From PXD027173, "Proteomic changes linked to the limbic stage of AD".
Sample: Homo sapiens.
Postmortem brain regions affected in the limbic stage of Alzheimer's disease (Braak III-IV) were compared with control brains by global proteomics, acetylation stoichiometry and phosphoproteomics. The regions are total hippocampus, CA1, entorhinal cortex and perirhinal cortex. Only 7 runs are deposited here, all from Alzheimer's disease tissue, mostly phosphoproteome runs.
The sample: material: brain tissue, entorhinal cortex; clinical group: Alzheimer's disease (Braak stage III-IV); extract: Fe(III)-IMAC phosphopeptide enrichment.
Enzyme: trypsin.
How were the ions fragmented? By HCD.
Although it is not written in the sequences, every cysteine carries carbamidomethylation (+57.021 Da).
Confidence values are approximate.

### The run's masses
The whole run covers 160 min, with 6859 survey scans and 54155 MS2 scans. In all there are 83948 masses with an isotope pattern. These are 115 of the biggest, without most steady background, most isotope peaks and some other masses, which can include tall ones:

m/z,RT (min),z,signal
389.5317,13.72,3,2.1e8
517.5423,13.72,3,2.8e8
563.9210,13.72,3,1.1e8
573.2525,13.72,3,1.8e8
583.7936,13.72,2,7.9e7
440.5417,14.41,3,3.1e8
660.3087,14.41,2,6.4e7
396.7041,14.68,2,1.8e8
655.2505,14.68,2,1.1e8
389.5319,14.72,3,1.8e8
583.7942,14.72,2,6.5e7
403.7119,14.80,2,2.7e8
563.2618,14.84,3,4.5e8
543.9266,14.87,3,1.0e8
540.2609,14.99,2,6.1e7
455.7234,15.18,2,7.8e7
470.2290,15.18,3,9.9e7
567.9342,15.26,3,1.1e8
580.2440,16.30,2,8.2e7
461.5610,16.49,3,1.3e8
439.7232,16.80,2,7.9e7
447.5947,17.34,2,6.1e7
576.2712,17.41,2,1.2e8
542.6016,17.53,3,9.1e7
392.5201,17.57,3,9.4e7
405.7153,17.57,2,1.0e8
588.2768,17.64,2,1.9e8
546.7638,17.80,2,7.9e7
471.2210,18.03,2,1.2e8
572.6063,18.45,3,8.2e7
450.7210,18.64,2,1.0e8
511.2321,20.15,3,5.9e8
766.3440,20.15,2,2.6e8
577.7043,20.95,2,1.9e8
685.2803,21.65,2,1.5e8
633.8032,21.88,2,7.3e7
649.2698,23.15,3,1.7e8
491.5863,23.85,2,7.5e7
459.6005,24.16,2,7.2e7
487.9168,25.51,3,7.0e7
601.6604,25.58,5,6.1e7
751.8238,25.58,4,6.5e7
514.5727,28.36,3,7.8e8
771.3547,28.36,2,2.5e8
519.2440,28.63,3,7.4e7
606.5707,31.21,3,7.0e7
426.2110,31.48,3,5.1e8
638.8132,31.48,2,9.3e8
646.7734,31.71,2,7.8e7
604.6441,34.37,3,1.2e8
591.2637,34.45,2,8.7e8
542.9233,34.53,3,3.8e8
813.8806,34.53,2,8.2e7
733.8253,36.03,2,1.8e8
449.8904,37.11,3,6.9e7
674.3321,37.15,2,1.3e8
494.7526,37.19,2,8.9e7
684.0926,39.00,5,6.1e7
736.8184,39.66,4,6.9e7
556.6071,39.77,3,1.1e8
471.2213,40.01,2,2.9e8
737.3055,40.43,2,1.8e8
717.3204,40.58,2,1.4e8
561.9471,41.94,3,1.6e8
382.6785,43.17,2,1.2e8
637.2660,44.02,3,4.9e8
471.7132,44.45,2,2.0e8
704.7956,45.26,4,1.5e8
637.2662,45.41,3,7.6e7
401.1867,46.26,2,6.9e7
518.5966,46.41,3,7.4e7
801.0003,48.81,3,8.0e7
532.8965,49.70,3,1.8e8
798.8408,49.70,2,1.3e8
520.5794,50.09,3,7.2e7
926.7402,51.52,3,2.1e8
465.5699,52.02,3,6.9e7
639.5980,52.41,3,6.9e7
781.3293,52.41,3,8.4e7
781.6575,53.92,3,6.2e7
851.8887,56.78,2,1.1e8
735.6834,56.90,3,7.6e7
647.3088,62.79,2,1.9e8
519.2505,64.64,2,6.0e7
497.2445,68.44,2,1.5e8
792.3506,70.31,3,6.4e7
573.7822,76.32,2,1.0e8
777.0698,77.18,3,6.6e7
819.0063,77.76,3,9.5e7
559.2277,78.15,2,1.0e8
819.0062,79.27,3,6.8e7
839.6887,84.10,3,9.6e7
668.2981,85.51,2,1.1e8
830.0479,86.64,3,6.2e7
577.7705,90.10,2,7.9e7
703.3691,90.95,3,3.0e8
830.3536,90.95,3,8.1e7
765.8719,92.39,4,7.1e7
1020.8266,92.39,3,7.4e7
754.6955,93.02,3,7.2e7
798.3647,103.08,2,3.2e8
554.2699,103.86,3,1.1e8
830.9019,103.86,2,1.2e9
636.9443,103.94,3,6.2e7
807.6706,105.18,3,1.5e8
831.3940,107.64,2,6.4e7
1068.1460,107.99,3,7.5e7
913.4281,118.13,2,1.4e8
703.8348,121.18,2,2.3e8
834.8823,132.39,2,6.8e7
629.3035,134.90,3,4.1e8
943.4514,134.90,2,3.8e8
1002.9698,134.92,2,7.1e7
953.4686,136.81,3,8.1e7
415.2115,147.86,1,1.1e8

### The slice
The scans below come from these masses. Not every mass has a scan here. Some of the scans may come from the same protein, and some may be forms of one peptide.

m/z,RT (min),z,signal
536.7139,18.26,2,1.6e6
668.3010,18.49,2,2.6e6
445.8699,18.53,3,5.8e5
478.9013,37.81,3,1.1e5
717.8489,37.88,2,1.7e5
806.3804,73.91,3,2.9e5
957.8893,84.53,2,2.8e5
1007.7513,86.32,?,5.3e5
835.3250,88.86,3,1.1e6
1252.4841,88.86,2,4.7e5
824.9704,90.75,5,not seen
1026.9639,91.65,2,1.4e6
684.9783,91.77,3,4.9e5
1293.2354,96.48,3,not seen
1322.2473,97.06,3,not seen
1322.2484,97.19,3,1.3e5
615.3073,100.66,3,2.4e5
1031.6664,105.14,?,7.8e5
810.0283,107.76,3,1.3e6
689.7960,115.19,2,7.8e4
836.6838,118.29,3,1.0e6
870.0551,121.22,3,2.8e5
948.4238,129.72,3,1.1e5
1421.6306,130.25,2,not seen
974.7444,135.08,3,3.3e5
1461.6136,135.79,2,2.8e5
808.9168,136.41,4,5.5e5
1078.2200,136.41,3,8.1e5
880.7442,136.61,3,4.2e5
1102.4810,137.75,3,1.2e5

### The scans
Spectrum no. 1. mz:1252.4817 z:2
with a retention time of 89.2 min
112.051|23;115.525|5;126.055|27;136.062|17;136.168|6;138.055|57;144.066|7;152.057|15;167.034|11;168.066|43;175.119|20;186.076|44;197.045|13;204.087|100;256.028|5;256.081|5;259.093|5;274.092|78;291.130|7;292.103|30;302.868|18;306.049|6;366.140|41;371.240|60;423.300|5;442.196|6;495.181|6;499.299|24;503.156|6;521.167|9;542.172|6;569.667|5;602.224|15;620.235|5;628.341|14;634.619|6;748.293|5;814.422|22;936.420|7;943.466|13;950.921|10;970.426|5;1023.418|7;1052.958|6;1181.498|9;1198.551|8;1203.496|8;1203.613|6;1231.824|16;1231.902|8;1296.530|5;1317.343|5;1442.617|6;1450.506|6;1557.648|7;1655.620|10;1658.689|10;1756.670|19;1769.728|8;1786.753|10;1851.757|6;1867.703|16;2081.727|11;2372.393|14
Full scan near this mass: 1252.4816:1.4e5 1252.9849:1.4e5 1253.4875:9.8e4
Ions assigned:
y1 175.119
y3 371.240
y4 499.299
b5-18 503.156
b5 521.167
b6-18 602.224
b6 620.235
y5 628.341
b7 748.293
y6 814.422
y7 943.466
y9 1181.498
y10-98 1198.551
precursor-98(2+) 1203.496
y10 1296.530
y12-98 1442.617
y13-98 1557.648
y13 1655.620
y14-98 1658.689
y14 1756.670
y15-98 1786.753
y15-17 1867.703
Top candidate: SADCSVQTDDEDS(+79.97)AEWEQPVR - confident, 99%

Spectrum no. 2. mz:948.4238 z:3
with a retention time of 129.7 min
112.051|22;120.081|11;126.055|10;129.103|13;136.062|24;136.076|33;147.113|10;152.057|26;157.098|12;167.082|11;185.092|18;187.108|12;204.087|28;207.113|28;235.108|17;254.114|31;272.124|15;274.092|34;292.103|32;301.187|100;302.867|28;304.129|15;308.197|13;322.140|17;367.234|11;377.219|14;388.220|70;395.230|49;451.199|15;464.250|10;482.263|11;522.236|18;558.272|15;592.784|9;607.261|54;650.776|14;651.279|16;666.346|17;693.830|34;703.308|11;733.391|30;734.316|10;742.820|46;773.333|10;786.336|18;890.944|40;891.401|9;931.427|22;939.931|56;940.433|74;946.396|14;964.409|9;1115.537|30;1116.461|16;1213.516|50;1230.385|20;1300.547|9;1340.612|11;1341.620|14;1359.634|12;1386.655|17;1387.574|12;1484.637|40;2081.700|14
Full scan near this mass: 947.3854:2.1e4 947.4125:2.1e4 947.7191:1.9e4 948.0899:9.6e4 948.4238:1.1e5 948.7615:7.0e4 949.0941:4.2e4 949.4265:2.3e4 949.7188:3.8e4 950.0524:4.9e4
Ions assigned:
imm F 120.081
y1-18 129.103
imm Y 136.076
y1 147.113
int SP-28 157.098
int SP-18 167.082
int SP 185.092
y2-17 187.108
a2 207.113
b2 235.108
int SSP-18 254.114
int SSP 272.124
y3 301.187
b3-18 304.129
int PPL 308.197
b3 322.140
y4 388.220
int SPPL 395.230
int PLSPS 482.263
y11-98(2+) 558.272
y11(2+) 607.261
y12(2+) 650.776
y12(2+) iso1 651.279
y14-98(2+) 693.830
b6 703.308
y7 733.391
y14(2+) 742.820
y15(2+) 786.336
y18-98(2+) 890.944
y17(2+) 891.401
y18(2+) 939.931
y18(2+) iso1 940.433
b9-18 946.396
b9 964.409
y11-98 1115.537
y10 1116.461
y11 1213.516
y12 1300.547
b13-18 1340.612
b13-18 iso1 1341.620
y14-98 1386.655
y13 1387.574
y14 1484.637
Top candidate: AYSYFASSSPPLSPSSPSES(+79.97)PTFSPGK at M+1 - probable, 85% / AYSYFASSSPPLSPSSPS(+79.97)ESPTFSPGK at M+1 - unlikely, 10%
Same sequence; the site is what is uncertain.

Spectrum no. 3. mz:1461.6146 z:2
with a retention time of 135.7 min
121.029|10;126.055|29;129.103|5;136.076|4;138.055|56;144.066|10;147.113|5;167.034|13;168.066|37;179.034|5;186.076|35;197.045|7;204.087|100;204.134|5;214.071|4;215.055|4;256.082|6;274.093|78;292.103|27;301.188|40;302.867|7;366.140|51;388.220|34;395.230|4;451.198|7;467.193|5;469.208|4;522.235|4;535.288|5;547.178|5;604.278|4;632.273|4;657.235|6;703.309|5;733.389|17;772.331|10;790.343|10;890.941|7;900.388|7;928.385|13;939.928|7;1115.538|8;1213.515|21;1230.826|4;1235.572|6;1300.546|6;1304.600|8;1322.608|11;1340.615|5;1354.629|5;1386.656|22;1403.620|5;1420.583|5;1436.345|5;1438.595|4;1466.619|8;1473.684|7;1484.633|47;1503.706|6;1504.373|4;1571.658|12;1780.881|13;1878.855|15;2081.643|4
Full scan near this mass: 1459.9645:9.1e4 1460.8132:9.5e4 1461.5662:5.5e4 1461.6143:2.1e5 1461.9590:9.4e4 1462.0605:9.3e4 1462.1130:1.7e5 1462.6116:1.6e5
Ions assigned:
y1-18 129.103
imm Y 136.076
y1 147.113
y2 204.134
y3 301.188
y4 388.220
int PPLS 395.230
b4-18 467.193
int SYFA 469.208
y5 535.288
a5 604.278
b5 632.273
b6 703.309
y7 733.389
b7-18 772.331
b7 790.343
y18-98(2+) 890.941
y8 900.388
y18(2+) 939.928
y11-98 1115.538
y11 1213.515
y12 1300.546
b13-98 1340.615
y14-98 1386.656
b13-18 1420.583
b13 1438.595
y14-18 1466.619
y15-98 1473.684
y14 1484.633
y15 1571.658
y18-98 1780.881
y18 1878.855
Top candidate: AYSYFASSS(+79.97)PPLSPSSPSES(+79.97)PTFSPGK - likely, 75% / AYSYFASS(+79.97)SPPLSPSSPSES(+79.97)PTFSPGK - unlikely, 20%
Same sequence; the site is what is uncertain.

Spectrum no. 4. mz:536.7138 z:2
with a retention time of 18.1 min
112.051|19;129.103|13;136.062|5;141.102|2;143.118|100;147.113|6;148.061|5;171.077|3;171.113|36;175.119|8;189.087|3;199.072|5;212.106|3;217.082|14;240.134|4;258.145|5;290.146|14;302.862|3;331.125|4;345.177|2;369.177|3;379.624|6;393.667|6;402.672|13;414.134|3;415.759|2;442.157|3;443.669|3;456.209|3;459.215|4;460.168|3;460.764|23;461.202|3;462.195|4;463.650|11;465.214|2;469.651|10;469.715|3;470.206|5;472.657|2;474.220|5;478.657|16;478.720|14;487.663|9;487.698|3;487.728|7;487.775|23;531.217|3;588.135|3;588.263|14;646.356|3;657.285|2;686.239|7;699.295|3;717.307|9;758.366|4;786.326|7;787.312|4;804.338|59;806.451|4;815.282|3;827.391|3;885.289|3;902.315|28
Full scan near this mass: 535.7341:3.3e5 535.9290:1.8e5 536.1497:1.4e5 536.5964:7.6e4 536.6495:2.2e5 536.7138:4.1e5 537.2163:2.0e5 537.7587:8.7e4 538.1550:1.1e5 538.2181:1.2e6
Ions assigned:
a2 143.118
y1 148.061
b2 171.113
y2-98 217.082
b3-18 240.134
b3 258.145
y3-98 331.125
int SEK 345.177
b4-18 369.177
y7-98(2+) 402.672
y8-98(2+) 459.215
y4-98 460.168
int SEKE 474.220
precursor-98(2+) 487.728
y5-98 588.263
y5 686.239
y6-98 717.307
b7 758.366
y7-98 804.338
y6 815.282
b8-98 827.391
y7-17 885.289
y7 902.315
Top candidate: GLSEKENS(+79.97)E - confident, 99%

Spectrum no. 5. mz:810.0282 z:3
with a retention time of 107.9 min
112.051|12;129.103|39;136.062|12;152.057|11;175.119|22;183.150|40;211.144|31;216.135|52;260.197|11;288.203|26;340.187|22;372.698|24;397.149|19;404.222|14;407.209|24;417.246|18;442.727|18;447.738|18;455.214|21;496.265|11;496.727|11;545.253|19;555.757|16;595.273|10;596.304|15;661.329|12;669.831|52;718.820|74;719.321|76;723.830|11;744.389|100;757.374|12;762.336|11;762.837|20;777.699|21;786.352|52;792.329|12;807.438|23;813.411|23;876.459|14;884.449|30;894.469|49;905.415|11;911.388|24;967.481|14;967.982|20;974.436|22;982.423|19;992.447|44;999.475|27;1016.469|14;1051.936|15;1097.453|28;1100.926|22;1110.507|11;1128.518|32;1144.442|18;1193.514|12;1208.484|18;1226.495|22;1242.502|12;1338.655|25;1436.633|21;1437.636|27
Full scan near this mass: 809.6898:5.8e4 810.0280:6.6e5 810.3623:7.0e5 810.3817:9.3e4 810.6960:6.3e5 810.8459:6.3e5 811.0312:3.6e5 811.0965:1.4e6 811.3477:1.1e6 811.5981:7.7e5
Ions assigned:
y1 175.119
int PI-28 183.150
int PI 211.144
b2 216.135
y2 288.203
int PIE 340.187
y6(2+) 372.698
b3 397.149
b8-98(2+) 404.222
y7-98(2+) 407.209
y3 417.246
y8-98(2+) 442.727
b9-98(2+) 447.738
int PIED 455.214
b10-98(2+) 496.265
b9(2+) 496.727
b10(2+) 545.253
int PPSNLS 596.304
y12-98(2+) 669.831
y12(2+) 718.820
y12(2+) iso1 719.321
b13(2+) 723.830
y6 744.389
y13(2+) 762.336
y13(2+) iso1 762.837
b7 792.329
b8-98 807.438
y7-98 813.411
y8-98 884.449
b9-98 894.469
b8 905.415
y7 911.388
y18-98(2+) 967.481
y18-98(2+) iso1 967.982
b9-18 974.436
y8 982.423
b9 992.447
y9-98 999.475
y18(2+) 1016.469
y9 1097.453
y10-98 1128.518
y10-18 1208.484
y10 1226.495
y12-98 1338.655
y12 1436.633
y12 iso1 1437.636
Top candidate: SKT(+79.97)PPSNLSPIEDAS(+79.97)PTEELR - probable, 95%

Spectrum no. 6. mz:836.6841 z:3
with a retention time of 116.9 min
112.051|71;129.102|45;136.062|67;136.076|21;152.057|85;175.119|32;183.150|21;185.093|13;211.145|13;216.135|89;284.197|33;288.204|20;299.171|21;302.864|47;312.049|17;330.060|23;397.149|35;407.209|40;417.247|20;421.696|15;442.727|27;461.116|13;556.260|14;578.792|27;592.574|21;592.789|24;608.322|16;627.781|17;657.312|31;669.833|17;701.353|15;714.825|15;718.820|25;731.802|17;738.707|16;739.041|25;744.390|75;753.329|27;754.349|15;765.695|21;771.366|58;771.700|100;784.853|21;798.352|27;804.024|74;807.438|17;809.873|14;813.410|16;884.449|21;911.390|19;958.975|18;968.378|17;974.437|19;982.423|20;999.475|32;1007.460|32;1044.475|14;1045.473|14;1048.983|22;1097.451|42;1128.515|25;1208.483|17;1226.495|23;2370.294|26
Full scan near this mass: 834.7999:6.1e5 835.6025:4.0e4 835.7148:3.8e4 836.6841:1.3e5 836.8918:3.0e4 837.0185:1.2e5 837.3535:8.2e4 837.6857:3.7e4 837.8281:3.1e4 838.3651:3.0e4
Compared with scan 5, the neutral mass is about 79.97 Da heavier. The peaks in common include scan 5's y2, y3, y6, y7, y8, y9, y10 and y12(2+).
Ions assigned:
y1 175.119
int PI-28 183.150
int PS 185.093
int PI 211.145
b2 216.135
y2 288.204
b3-98 299.171
b3 397.149
y7-98(2+) 407.209
y3 417.247
y8-98(2+) 442.727
b11-98(2+) 592.789
b12-98(2+) 657.312
y12-98(2+) 669.833
b13-98(2+) 714.825
y12(2+) 718.820
y6 744.390
y13-98(2+) 753.329
precursor-98(3+) 804.024
b8-98 807.438
y14-98(2+) 809.873
y7-98 813.410
y8-98 884.449
y7 911.390
b9-98 974.437
y8 982.423
y9-98 999.475
y18-98(2+) 1007.460
y9 1097.451
y10-98 1128.515
y10-18 1208.483
y10 1226.495
Top candidate: SKT(+79.97)PPSNLS(+79.97)PIEDAS(+79.97)PTEELR - probable, 95%

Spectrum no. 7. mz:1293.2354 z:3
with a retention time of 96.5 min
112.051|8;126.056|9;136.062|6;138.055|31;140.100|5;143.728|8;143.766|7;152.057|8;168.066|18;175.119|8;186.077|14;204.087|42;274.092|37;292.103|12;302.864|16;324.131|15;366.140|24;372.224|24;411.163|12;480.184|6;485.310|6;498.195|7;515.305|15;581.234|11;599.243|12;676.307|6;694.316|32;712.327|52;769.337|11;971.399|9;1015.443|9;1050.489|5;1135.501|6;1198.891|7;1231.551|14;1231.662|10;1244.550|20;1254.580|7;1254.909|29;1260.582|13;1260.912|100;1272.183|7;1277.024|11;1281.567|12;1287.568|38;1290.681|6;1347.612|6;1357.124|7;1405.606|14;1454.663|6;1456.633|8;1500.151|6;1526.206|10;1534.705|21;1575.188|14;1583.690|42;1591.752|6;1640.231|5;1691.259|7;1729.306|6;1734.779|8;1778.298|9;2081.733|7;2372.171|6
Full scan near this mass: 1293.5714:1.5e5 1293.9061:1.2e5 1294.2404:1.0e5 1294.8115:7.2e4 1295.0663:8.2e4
Ions assigned:
y1 175.119
b3 324.131
b4 411.163
b5-18 480.184
b5 498.195
y4 515.305
b6-18 581.234
b6 599.243
b7-18 694.316
b7 712.327
y6 769.337
y8 971.399
y18(2+) 1015.443
b11-18 1050.489
precursor-98(3+) 1260.582
precursor-17(3+) 1287.568
y26(2+) 1405.606
y30-98(2+) 1534.705
y30-17(2+) 1575.188
y30(2+) 1583.690
y31(2+) 1640.231
Top candidate: GEHSSTLPASTPSYTSGTSPTSLSSLEEDSDSS(+79.97)PSRR - likely, 65% / GEHSSTLPASTPSYTSGTSPTSLSSLEEDSDS(+79.97)SPSRR - unlikely, 10%
Same sequence; the site is what is uncertain.

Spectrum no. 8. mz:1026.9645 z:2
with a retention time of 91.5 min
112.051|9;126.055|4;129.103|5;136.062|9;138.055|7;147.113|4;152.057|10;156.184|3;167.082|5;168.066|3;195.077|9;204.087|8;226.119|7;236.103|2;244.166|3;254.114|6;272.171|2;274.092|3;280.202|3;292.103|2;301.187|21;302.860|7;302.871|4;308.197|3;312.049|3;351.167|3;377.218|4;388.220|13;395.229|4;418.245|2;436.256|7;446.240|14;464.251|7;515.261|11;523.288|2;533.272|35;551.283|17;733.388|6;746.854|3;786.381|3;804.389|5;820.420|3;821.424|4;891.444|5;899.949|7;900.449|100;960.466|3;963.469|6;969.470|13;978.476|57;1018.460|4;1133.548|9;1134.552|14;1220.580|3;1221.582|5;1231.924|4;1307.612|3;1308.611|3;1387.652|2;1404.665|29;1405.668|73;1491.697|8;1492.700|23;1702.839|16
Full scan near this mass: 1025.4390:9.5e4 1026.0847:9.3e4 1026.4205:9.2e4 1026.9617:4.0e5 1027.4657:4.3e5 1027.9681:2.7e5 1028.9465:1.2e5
Ions assigned:
y1-18 129.103
y1 147.113
b3-98 254.114
y3 301.187
int PPL 308.197
b4-98 351.167
y4 388.220
int SPPL 395.229
b5-98 464.251
b6-98 551.283
y7 733.388
y8 820.420
y18(2+) 899.949
y11 1133.548
y12 1220.580
y13 1307.612
y13 iso1 1308.611
y14 1404.665
y15 1491.697
Top candidate: S(+79.97)SPPLSPSSPSESPTFSPGK - likely, 75% / SS(+79.97)PPLSPSSPSESPTFSPGK - unlikely, 25%
Same sequence; the site is what is uncertain.

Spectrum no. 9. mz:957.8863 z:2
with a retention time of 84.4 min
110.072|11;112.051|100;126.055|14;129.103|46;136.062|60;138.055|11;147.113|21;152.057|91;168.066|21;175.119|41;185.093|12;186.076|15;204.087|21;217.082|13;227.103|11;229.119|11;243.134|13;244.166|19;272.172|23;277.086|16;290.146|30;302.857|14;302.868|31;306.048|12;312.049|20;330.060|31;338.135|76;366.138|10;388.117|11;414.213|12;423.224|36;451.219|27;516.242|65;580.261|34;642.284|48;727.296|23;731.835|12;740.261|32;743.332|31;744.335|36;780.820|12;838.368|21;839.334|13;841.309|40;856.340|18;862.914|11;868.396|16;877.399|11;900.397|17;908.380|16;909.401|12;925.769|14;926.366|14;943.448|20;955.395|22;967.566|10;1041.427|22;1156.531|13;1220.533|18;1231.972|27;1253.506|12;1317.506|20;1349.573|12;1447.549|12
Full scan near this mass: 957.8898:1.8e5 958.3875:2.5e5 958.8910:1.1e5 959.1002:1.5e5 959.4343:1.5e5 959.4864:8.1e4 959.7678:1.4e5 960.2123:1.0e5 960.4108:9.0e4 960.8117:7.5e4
Ions assigned:
y1 175.119
b2 227.103
y2 290.146
b3-18 338.135
b4-18 451.219
y4 516.242
b5-18 580.261
y6-98 642.284
b6-18 727.296
y6 740.261
y7-98 743.332
y7 841.309
b7-18 856.340
y9-98 943.448
y9 1041.427
y11-64 1253.506
y11 1317.506
Top candidate: EPELEM(+15.99)ESLTGS(+79.97)PEDR - confident, 99%

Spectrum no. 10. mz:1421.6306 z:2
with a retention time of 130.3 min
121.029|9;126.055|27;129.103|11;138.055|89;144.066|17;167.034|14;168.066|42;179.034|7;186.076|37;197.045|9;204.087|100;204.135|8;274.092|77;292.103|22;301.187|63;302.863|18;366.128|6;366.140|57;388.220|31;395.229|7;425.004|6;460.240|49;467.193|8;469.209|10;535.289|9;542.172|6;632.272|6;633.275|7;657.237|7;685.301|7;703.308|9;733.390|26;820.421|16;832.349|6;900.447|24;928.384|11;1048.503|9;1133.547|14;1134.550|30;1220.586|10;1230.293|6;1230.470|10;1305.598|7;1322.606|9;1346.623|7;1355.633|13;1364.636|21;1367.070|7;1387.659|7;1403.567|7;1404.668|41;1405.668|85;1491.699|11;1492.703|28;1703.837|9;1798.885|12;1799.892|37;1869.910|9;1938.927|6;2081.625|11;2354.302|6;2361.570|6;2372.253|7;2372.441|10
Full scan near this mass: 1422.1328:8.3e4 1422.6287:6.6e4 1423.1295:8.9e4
Ions assigned:
y1-18 129.103
y2 204.135
y3 301.187
y4 388.220
int PPLS 395.229
b4-18 467.193
int SYFA 469.209
y5 535.289
b5 632.272
b6-18 685.301
b6 703.308
y7 733.390
y8 820.421
y11 1133.547
y12 1220.586
y14 1404.668
y15 1491.699
y18 1798.885
Top candidate: AYSYFASSS(+79.97)PPLSPSSPSESPTFSPGK - possible, 60% / AYSYFASS(+79.97)SPPLSPSSPSESPTFSPGK - unlikely, 25% / AYSYFAS(+79.97)SSPPLSPSSPSESPTFSPGK - unlikely, 10%
Same sequence; the site is what is uncertain.

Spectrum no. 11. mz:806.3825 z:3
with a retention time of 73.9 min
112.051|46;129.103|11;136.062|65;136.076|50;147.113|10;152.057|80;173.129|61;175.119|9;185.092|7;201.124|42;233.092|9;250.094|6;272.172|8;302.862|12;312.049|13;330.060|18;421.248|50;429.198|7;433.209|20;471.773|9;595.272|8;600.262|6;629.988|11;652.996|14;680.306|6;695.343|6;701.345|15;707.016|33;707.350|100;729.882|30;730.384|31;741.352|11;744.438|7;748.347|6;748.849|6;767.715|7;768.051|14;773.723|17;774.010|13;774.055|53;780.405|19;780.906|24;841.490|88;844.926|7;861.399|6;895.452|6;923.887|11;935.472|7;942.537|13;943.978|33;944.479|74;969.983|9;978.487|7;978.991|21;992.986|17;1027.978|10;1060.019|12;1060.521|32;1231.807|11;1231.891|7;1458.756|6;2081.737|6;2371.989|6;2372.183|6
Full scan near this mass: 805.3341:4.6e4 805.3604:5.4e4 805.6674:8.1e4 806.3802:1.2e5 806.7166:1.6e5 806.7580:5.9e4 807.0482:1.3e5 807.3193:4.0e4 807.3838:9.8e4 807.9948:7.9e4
Ions assigned:
y1-18 129.103
imm Y 136.076
y1 147.113
a2 173.129
b2 201.124
y8(2+) 421.248
int PTET 429.198
b4-98 433.209
y9(2+) 471.773
y15(2+) 729.882
y15(2+) iso1 730.384
y7 744.438
precursor-98(3+) 773.723
y16(2+) 780.405
y16(2+) iso1 780.906
y8 841.490
y17(2+) 844.926
b8-98 861.399
y18(2+) 895.452
y19-17(2+) 935.472
y9 942.537
y19(2+) 943.978
y20-98(2+) 978.487
y21-98(2+) 1060.019
y15 1458.756
Top candidate: SLYS(+79.97)PTETPSGSSTTPSSGRPLK - confident, 99%

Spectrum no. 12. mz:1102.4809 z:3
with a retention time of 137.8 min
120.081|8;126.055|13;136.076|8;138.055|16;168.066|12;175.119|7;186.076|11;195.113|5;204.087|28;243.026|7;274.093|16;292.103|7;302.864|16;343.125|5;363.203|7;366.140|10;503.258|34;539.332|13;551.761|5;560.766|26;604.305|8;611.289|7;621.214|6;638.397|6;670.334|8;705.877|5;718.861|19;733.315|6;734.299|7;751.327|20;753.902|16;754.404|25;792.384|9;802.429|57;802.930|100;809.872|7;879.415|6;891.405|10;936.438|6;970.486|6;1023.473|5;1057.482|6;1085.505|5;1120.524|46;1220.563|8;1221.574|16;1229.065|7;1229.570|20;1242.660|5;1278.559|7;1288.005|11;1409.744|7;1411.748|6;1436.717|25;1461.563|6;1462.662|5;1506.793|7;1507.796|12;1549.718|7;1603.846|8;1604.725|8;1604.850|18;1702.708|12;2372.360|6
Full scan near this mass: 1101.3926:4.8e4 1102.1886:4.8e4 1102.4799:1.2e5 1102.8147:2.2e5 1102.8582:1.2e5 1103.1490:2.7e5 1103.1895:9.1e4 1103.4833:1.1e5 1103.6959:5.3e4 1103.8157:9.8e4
Ions assigned:
imm F 120.081
imm Y 136.076
y1 175.119
b4-18 343.125
y5 503.258
y12-18(2+) 551.761
y12(2+) 560.766
y6 604.305
y13(2+) 611.289
b6-17 621.214
b7-18 733.315
b7-17 734.299
b7 751.327
y8 792.384
y9 879.415
y10 936.438
y11 1023.473
y12 1120.524
y13 1221.574
y24-98(2+) 1229.065
Top candidate: SGSEYNLPTFMSLYS(+79.97)PTETPSGSSTTPSSGR - likely, 65% / SGSEYNLPTFMS(+79.97)LYSPTETPSGSSTTPSSGR - unlikely, 15% / SGSEYNLPT(+79.97)FMSLYSPTETPSGSSTTPSSGR - unlikely, 5%
Same sequence; the site is what is uncertain.

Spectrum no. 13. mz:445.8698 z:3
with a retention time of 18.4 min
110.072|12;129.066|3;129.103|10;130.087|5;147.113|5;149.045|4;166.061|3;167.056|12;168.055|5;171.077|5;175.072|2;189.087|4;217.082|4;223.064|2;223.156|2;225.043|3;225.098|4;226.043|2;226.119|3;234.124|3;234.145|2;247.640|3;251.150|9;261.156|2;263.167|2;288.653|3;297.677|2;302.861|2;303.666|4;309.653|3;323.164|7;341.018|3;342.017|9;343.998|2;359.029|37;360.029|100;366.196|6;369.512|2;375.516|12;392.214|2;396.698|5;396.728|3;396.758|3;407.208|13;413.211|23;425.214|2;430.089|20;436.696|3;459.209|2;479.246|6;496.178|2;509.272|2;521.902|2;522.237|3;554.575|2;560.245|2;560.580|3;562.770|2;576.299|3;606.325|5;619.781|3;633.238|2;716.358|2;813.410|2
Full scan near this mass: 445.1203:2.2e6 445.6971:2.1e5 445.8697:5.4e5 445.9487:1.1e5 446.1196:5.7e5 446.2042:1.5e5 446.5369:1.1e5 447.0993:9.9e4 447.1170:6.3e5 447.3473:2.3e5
Ions assigned:
imm H 110.072
y1-18 129.103
y1-17 130.087
y1 147.113
a2 223.156
y2 234.145
b2 251.150
y6(2+) 288.653
y7-98(2+) 323.164
y4 392.214
b4-18 407.208
precursor-98(3+) 413.211
b4 425.214
y5 479.246
y12-98(2+) 562.770
y6 576.299
y8-98 716.358
y9-98 813.410
Top candidate: LHSSPAS(+79.97)PSSASK - confident, 99%

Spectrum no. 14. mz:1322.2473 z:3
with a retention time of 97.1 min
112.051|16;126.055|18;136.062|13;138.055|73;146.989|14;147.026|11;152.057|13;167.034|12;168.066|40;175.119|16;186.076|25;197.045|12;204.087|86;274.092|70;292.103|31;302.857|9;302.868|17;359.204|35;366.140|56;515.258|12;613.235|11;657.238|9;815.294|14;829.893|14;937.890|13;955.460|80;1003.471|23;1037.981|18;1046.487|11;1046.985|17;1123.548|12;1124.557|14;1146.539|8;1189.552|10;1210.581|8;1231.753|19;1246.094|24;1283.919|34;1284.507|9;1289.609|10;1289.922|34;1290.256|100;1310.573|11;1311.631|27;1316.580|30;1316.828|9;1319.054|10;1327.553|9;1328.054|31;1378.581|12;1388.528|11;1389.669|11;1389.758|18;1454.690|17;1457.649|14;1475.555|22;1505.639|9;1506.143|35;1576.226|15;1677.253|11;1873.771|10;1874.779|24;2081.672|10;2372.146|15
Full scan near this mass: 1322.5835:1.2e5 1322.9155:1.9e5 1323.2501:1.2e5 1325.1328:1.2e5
Ions assigned:
y1 175.119
y3 359.204
y5-98 515.258
y5 613.235
y7 815.294
b16(2+) 829.893
b9 955.460
b21(2+) 1046.487
b21(2+) iso1 1046.985
b11 1123.548
b11 iso1 1124.557
b12 1210.581
b13 1311.631
precursor-17(3+) 1316.580
y25(2+) 1327.553
y12 1388.528
y13 1475.555
y29(2+) 1505.639
y17 1873.771
Top candidate: SRGEHSSTLPASTPSYTSGTSPTSLSSLEEDSDSS(+79.97)PSR - likely, 80% / SRGEHSSTLPASTPSYTSGTSPTSLSSLEEDSDS(+79.97)SPSR - unlikely, 10%
Same sequence; the site is what is uncertain.

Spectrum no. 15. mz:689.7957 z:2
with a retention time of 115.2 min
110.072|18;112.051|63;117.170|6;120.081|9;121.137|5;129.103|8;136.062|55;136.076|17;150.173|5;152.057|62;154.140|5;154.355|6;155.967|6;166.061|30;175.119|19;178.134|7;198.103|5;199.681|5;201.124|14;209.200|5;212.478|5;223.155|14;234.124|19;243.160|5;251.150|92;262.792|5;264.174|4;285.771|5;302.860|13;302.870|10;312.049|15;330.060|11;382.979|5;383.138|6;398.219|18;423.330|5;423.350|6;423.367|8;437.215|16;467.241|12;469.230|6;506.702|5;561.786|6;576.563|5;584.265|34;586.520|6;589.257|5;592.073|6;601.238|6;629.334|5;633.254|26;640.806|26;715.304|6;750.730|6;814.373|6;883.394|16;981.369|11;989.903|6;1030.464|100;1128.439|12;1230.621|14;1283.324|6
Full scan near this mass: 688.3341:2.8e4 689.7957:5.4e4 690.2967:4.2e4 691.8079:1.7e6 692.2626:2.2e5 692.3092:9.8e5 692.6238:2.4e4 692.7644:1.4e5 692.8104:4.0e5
Ions assigned:
imm H 110.072
imm F 120.081
imm Y 136.076
y1 175.119
a2 223.155
b2 251.150
b3 398.219
y3 437.215
b4-98 467.241
y9-98(2+) 584.265
y9(2+) 633.254
precursor-98(2+) 640.806
y5 715.304
y6 814.373
y7-98 883.394
y7 981.369
y8-98 1030.464
y8 1128.439
Top candidate: LHFS(+79.97)VYDFDR - confident, 99%

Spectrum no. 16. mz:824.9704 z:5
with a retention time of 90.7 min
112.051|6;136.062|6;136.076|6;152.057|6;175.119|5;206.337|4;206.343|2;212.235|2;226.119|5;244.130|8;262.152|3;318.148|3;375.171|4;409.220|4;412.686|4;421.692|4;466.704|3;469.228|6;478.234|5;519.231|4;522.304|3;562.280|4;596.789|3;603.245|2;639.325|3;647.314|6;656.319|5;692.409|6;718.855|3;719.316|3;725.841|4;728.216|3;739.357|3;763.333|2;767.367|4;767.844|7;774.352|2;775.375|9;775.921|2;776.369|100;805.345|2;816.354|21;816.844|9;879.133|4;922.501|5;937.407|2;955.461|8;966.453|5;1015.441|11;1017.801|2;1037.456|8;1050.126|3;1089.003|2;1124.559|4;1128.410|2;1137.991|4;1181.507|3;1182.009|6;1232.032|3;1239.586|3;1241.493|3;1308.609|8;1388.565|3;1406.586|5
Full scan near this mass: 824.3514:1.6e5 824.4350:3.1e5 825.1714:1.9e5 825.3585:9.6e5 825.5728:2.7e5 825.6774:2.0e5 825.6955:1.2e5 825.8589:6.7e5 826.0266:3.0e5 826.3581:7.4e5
Ions assigned:
imm Y 136.076
y1 175.119
b8-18(2+) 412.686
b8(2+) 421.692
b9-18(2+) 469.228
b9(2+) 478.234
b11(2+) 562.280
b12-18(2+) 596.789
b13-18(2+) 647.314
b13(2+) 656.319
b15-18(2+) 739.357
y26(3+) 937.407
b9 955.461
y18-98(2+) 966.453
y18(2+) 1015.441
y21-98(2+) 1089.003
y21(2+) 1137.991
y22(2+) 1181.507
y22(2+) iso1 1182.009
y23(2+) 1232.032
Top candidate: SRGEHSSTLPASTPSYTSGTSPTSLSSLEEDSDSS(+79.97)PSRR - unlikely, 20% / SRGEHSSTLPASTPSYTSGTSPTSLSSLEEDSDSSPS(+79.97)RR - unlikely, 5% / SRGEHSSTLPASTPSYTSGTSPTSLSSLEEDSDS(+79.97)SPSRR - unlikely, 5% / SRGEHSSTLPASTPSYTSGTSPTS(+79.97)LSSLEEDSDSSPSRR - unlikely, 5%
Same sequence; the site is what is uncertain.

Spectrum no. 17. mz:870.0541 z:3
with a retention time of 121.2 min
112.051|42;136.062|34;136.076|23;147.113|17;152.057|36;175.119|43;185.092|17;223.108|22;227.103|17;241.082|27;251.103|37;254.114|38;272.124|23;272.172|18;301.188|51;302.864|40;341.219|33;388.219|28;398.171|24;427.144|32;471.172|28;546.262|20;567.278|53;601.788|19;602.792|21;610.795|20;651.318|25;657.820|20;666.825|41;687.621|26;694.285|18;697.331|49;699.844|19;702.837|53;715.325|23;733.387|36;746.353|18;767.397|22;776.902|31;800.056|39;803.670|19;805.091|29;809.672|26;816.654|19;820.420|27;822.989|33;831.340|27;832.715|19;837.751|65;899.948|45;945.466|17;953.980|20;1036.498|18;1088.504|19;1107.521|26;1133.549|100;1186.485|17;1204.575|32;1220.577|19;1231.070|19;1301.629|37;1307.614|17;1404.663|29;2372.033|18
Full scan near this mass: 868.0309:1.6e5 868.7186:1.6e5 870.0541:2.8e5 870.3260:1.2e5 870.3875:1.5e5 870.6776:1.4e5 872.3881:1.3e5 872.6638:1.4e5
Ions assigned:
imm Y 136.076
y1 147.113
a2 223.108
b2 251.103
int SPS-18 254.114
int SPS 272.124
y3 301.188
y4 388.219
b3 398.171
y11(2+) 567.278
y12-18(2+) 601.788
y12(2+) 610.795
y14(2+) 702.837
y7 733.387
y15(2+) 746.353
y8 820.420
y18(2+) 899.948
y10 1036.498
y11 1133.549
b11-18 1186.485
y12 1220.577
y13 1307.614
y14 1404.663
Top candidate: SYFASSS(+79.97)PPLSPSSPSESPTFSPGK - possible, 55% / SYFAS(+79.97)SSPPLSPSSPSESPTFSPGK - unlikely, 30% / SYFASS(+79.97)SPPLSPSSPSESPTFSPGK - unlikely, 10%
Same sequence; the site is what is uncertain.

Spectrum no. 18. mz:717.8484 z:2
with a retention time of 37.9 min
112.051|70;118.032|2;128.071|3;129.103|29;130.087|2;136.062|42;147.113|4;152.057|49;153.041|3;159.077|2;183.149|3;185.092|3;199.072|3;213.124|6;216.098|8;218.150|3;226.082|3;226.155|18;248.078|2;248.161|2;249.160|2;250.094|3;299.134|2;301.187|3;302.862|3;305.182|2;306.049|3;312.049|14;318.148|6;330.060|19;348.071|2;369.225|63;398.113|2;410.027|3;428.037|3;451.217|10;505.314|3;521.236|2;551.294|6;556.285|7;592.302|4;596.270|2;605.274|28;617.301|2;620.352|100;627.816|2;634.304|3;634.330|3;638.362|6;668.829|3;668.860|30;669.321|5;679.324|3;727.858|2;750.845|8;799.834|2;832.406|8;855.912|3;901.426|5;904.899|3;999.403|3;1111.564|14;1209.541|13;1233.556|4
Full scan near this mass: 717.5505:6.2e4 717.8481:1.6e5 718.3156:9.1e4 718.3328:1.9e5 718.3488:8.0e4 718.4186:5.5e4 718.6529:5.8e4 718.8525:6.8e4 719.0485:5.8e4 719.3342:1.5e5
Ions assigned:
y1-18 129.103
y1-17 130.087
y1 147.113
y2 218.150
b2 226.155
y3 305.182
y9-98(2+) 451.217
b5-98 505.314
y11-98(2+) 556.285
y11-18(2+) 596.270
y11(2+) 605.274
y6 634.304
precursor-98(2+) 668.860
y12(2+) 669.321
y8 832.406
y9-98 901.426
y9 999.403
y11-98 1111.564
y11 1209.541
Top candidate: PKPLS(+79.97)PTAEESAK - confident, 99%

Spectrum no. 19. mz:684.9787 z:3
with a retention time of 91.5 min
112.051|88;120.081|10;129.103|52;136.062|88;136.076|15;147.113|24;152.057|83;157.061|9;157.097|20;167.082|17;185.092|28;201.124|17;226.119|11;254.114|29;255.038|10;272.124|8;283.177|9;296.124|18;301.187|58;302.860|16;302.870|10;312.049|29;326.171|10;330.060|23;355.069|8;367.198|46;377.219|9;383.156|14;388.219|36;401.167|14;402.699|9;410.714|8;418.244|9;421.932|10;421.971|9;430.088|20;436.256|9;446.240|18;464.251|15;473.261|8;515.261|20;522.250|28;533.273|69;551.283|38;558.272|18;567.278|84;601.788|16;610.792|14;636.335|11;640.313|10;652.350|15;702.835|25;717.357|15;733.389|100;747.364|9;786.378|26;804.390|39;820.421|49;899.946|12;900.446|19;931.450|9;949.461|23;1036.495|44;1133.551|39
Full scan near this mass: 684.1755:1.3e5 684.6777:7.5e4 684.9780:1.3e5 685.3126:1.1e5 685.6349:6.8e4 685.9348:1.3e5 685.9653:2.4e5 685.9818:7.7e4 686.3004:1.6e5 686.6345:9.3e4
Ions assigned:
imm F 120.081
y1-18 129.103
y1 147.113
b2-98 157.061
int SP-28 157.097
int SP-18 167.082
int SP 185.092
int LS 201.124
b3-98 254.114
b2 255.038
int SPS 272.124
y3-18 283.177
y3 301.187
y7(2+) 367.198
y4 388.219
int SPSE 401.167
y8(2+) 410.714
b5-98 464.251
b6-98 551.283
y11-18(2+) 558.272
y11(2+) 567.278
y12-18(2+) 601.788
y12(2+) 610.792
y6 636.335
y14(2+) 702.835
y7 733.389
y8 820.421
y18(2+) 899.946
y18(2+) iso1 900.446
y9-18 931.450
y9 949.461
y10 1036.495
y11 1133.551
Top candidate: SS(+79.97)PPLSPSSPSESPTFSPGK - possible, 60% / SSPPLS(+79.97)PSSPSESPTFSPGK - unlikely, 30% / S(+79.97)SPPLSPSSPSESPTFSPGK - unlikely, 10%
Same sequence; the site is what is uncertain.

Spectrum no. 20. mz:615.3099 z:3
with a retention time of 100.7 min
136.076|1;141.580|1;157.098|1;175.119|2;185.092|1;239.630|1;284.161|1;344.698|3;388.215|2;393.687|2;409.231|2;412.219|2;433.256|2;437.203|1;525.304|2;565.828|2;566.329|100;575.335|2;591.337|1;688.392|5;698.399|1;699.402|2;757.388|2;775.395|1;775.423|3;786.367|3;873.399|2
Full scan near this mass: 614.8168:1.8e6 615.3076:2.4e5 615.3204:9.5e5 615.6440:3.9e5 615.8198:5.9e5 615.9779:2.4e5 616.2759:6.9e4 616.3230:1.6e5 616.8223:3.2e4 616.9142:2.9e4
Ions assigned:
imm Y 136.076
a2 157.098
y1 175.119
b2 185.092
y4-98(2+) 239.630
int SPV 284.161
y6-98(2+) 344.698
y7-98(2+) 388.215
y6(2+) 393.687
y3 409.231
b4 412.219
y7(2+) 437.203
b5 525.304
y5-98 591.337
y6-98 688.392
b7-18 757.388
b7 775.395
y7-98 775.423
y6 786.367
y7 873.399
Top candidate: SPQVLYSPVSPLS(+79.97)PHR - confident, 99%

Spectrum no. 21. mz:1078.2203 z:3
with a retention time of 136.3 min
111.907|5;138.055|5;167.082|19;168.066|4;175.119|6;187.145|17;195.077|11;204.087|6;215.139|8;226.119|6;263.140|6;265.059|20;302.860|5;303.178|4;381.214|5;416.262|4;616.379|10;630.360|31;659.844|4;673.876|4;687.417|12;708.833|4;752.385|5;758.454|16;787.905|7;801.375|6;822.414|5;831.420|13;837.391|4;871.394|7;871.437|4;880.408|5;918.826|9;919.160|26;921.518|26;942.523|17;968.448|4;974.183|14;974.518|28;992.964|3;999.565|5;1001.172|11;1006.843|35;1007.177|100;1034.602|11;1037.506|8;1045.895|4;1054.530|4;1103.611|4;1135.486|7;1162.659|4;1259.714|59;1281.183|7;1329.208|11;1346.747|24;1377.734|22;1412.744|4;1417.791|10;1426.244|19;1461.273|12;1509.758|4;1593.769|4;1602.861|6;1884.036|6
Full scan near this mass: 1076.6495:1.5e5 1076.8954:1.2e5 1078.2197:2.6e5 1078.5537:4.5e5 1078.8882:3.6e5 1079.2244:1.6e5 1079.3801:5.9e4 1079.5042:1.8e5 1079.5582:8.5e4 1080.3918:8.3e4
Ions assigned:
y1 175.119
a2 187.145
b2 215.139
int PQ 226.119
int PS(+79.97) 265.059
y2 303.178
b4-98 381.214
y3 416.262
y5 616.379
y11(2+) 630.360
y12(2+) 673.876
y6 687.417
y7 758.454
y8 921.518
y18(2+) 942.523
y28(3+) 1006.843
y28(3+) iso1 1007.177
y9 1034.602
y10 1162.659
y11 1259.714
y25(2+) 1329.208
y12 1346.747
y26(2+) 1377.734
y13 1417.791
y28(2+) 1509.758
y15 1602.861
y18 1884.036
Top candidate: TLPS(+79.97)PPPEEAHLPLAGQASPQLYAASLLQR - confident, 99%

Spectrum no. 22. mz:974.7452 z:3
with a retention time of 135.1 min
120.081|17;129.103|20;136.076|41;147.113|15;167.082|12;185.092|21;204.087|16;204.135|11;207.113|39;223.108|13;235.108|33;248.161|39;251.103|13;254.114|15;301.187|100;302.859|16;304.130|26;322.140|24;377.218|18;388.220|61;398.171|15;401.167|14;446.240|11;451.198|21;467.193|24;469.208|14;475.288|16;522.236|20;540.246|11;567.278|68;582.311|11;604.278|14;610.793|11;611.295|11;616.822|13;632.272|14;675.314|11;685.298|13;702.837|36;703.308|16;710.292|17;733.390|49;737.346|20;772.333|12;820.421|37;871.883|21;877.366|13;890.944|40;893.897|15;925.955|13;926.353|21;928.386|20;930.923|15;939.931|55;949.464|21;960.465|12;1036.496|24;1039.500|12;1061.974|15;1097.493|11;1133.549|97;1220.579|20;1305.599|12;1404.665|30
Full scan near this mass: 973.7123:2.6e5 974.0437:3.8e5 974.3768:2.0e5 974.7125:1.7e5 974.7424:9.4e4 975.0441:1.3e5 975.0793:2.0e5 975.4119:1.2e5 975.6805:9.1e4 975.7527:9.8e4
Ions assigned:
imm F 120.081
y1-18 129.103
imm Y 136.076
y1 147.113
int PS-18 167.082
int PS 185.092
y2 204.135
a2 207.113
int YS-28 223.108
b2 235.108
int YS 251.103
y3 301.187
b3-18 304.130
b3 322.140
y4 388.220
int SYF 398.171
int SPSE 401.167
b4-18 467.193
int SYFA 469.208
y11(2+) 567.278
a5 604.278
y12(2+) 610.793
y12(2+) iso1 611.295
b5 632.272
a6 675.314
b6-18 685.298
y14(2+) 702.837
b6 703.308
y7 733.390
y15-98(2+) 737.346
b7-18 772.333
y8 820.421
b8 877.366
y18-98(2+) 890.944
y18-18(2+) 930.923
y18(2+) 939.931
y9 949.464
y10 1036.496
y11 1133.549
y12 1220.579
y14 1404.665
Top candidate: AYSYFASSS(+79.97)PPLS(+79.97)PSSPSESPTFSPGK - probable, 85% / AYSYFAS(+79.97)SSPPLS(+79.97)PSSPSESPTFSPGK - unlikely, 10%
Same sequence; the site is what is uncertain.

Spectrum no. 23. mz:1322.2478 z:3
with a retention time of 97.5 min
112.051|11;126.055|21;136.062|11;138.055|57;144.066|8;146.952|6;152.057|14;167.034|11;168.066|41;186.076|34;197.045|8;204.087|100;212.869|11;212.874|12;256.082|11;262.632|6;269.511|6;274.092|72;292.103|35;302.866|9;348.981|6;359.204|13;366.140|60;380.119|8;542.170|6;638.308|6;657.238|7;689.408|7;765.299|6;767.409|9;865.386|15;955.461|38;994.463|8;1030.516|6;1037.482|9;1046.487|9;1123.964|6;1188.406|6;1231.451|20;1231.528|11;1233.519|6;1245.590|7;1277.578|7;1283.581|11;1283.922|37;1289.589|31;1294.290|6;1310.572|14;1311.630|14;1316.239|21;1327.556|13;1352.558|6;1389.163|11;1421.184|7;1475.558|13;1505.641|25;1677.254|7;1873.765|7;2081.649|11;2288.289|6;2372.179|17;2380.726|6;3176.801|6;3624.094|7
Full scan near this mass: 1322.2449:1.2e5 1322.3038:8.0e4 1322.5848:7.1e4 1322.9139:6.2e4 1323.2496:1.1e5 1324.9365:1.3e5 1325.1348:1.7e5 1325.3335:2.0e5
Ions assigned:
y3 359.204
b9 955.461
b20-17(2+) 994.463
b21-18(2+) 1037.482
b21(2+) 1046.487
y10 1188.406
b25(2+) 1245.590
precursor-98(3+) 1289.589
b13 1311.630
precursor-18(3+) 1316.239
y25(2+) 1327.556
b28(2+) 1389.163
y13 1475.558
y29(2+) 1505.641
y17 1873.765
Top candidate: SRGEHSSTLPASTPSYTSGTSPTSLSSLEEDSDSS(+79.97)PSR - unlikely, 35% / SRGEHSSTLPASTPSYTSGTSPTSLSSLEEDS(+79.97)DSSPSR - unlikely, 20% / SRGEHSSTLPASTPSYTSGTSPTSLSSLEEDSDS(+79.97)SPSR - unlikely, 5%
Same sequence; the site is what is uncertain.

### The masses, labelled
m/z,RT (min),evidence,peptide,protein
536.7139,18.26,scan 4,GLSEKENS(+79.97)E,SYT3
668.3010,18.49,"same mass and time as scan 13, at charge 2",LHSSPAS(+79.97)PSSASK,BSN
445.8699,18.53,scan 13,LHSSPAS(+79.97)PSSASK,BSN
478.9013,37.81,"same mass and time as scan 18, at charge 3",PKPLS(+79.97)PTAEESAK,BSN
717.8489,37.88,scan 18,PKPLS(+79.97)PTAEESAK,BSN
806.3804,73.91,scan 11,SLYS(+79.97)PTETPSGSSTTPSSGRPLK,BSN
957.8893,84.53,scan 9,EPELEM(+15.99)ESLTGS(+79.97)PEDR,BSN
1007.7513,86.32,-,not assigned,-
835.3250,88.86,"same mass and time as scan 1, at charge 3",SADCSVQTDDEDS(+79.97)AEWEQPVR,BSN
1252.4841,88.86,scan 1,SADCSVQTDDEDS(+79.97)AEWEQPVR,BSN
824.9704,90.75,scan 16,SRGEHSSTLPASTPSYTSGTSPTSLSSLEEDSDSS(+79.97)PSRR (only a guess),"BSN, if the peptide is right"
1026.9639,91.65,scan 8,S(+79.97)SPPLSPSSPSESPTFSPGK (site uncertain),BSN
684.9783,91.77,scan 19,SS(+79.97)PPLSPSSPSESPTFSPGK (site uncertain),BSN
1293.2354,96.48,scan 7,GEHSSTLPASTPSYTSGTSPTSLSSLEEDSDSS(+79.97)PSRR (uncertain),"BSN, if the peptide is right"
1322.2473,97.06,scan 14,SRGEHSSTLPASTPSYTSGTSPTSLSSLEEDSDSS(+79.97)PSR (site uncertain),BSN
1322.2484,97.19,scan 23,SRGEHSSTLPASTPSYTSGTSPTSLSSLEEDSDSS(+79.97)PSR (only a guess),"BSN, if the peptide is right"
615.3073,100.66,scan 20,SPQVLYSPVSPLS(+79.97)PHR,BSN
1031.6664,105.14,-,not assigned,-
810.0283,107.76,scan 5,SKT(+79.97)PPSNLSPIEDAS(+79.97)PTEELR,BSN
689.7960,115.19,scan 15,LHFS(+79.97)VYDFDR,SYT3 (or a close relative)
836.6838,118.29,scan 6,SKT(+79.97)PPSNLS(+79.97)PIEDAS(+79.97)PTEELR,BSN
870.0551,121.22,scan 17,SYFASSS(+79.97)PPLSPSSPSESPTFSPGK (site uncertain),BSN
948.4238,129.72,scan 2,AYSYFASSSPPLSPSSPSES(+79.97)PTFSPGK at M+1 (site uncertain),BSN
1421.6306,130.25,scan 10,AYSYFASSS(+79.97)PPLSPSSPSESPTFSPGK (site uncertain),BSN
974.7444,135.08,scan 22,AYSYFASSS(+79.97)PPLS(+79.97)PSSPSESPTFSPGK (site uncertain),BSN
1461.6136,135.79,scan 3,AYSYFASSS(+79.97)PPLSPSSPSES(+79.97)PTFSPGK (site uncertain),BSN
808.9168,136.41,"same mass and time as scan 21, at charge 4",TLPS(+79.97)PPPEEAHLPLAGQASPQLYAASLLQR,BSN
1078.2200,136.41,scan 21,TLPS(+79.97)PPPEEAHLPLAGQASPQLYAASLLQR,BSN
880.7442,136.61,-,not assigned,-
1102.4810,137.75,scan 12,SGSEYNLPTFMSLYS(+79.97)PTETPSGSSTTPSSGR (site uncertain),BSN

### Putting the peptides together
- Scans 1, 2, 3, 5, 6, 8, 9, 10, 11, 12, 13, 14, 17, 18, 19, 20, 21 and 22: 13 peptides of Protein bassoon (BSN, Q9UPA5). These scans cover residues 959-1012, 1090-1110, 1149-1182, 1356-1368, 1469-1495, 2607-2627, 2790-2805, 2853-2865 and 2896-2925 of its 3926 residues. Scans 7, 16 and 23 may belong here too.
- Scans 4 and 15: 2 peptides of Synaptotagmin-3 (SYT3, Q9BQG1). These scans cover residues 382-391 and 582-590 of its 590 residues. 1 of the peptides could also come from a close relative.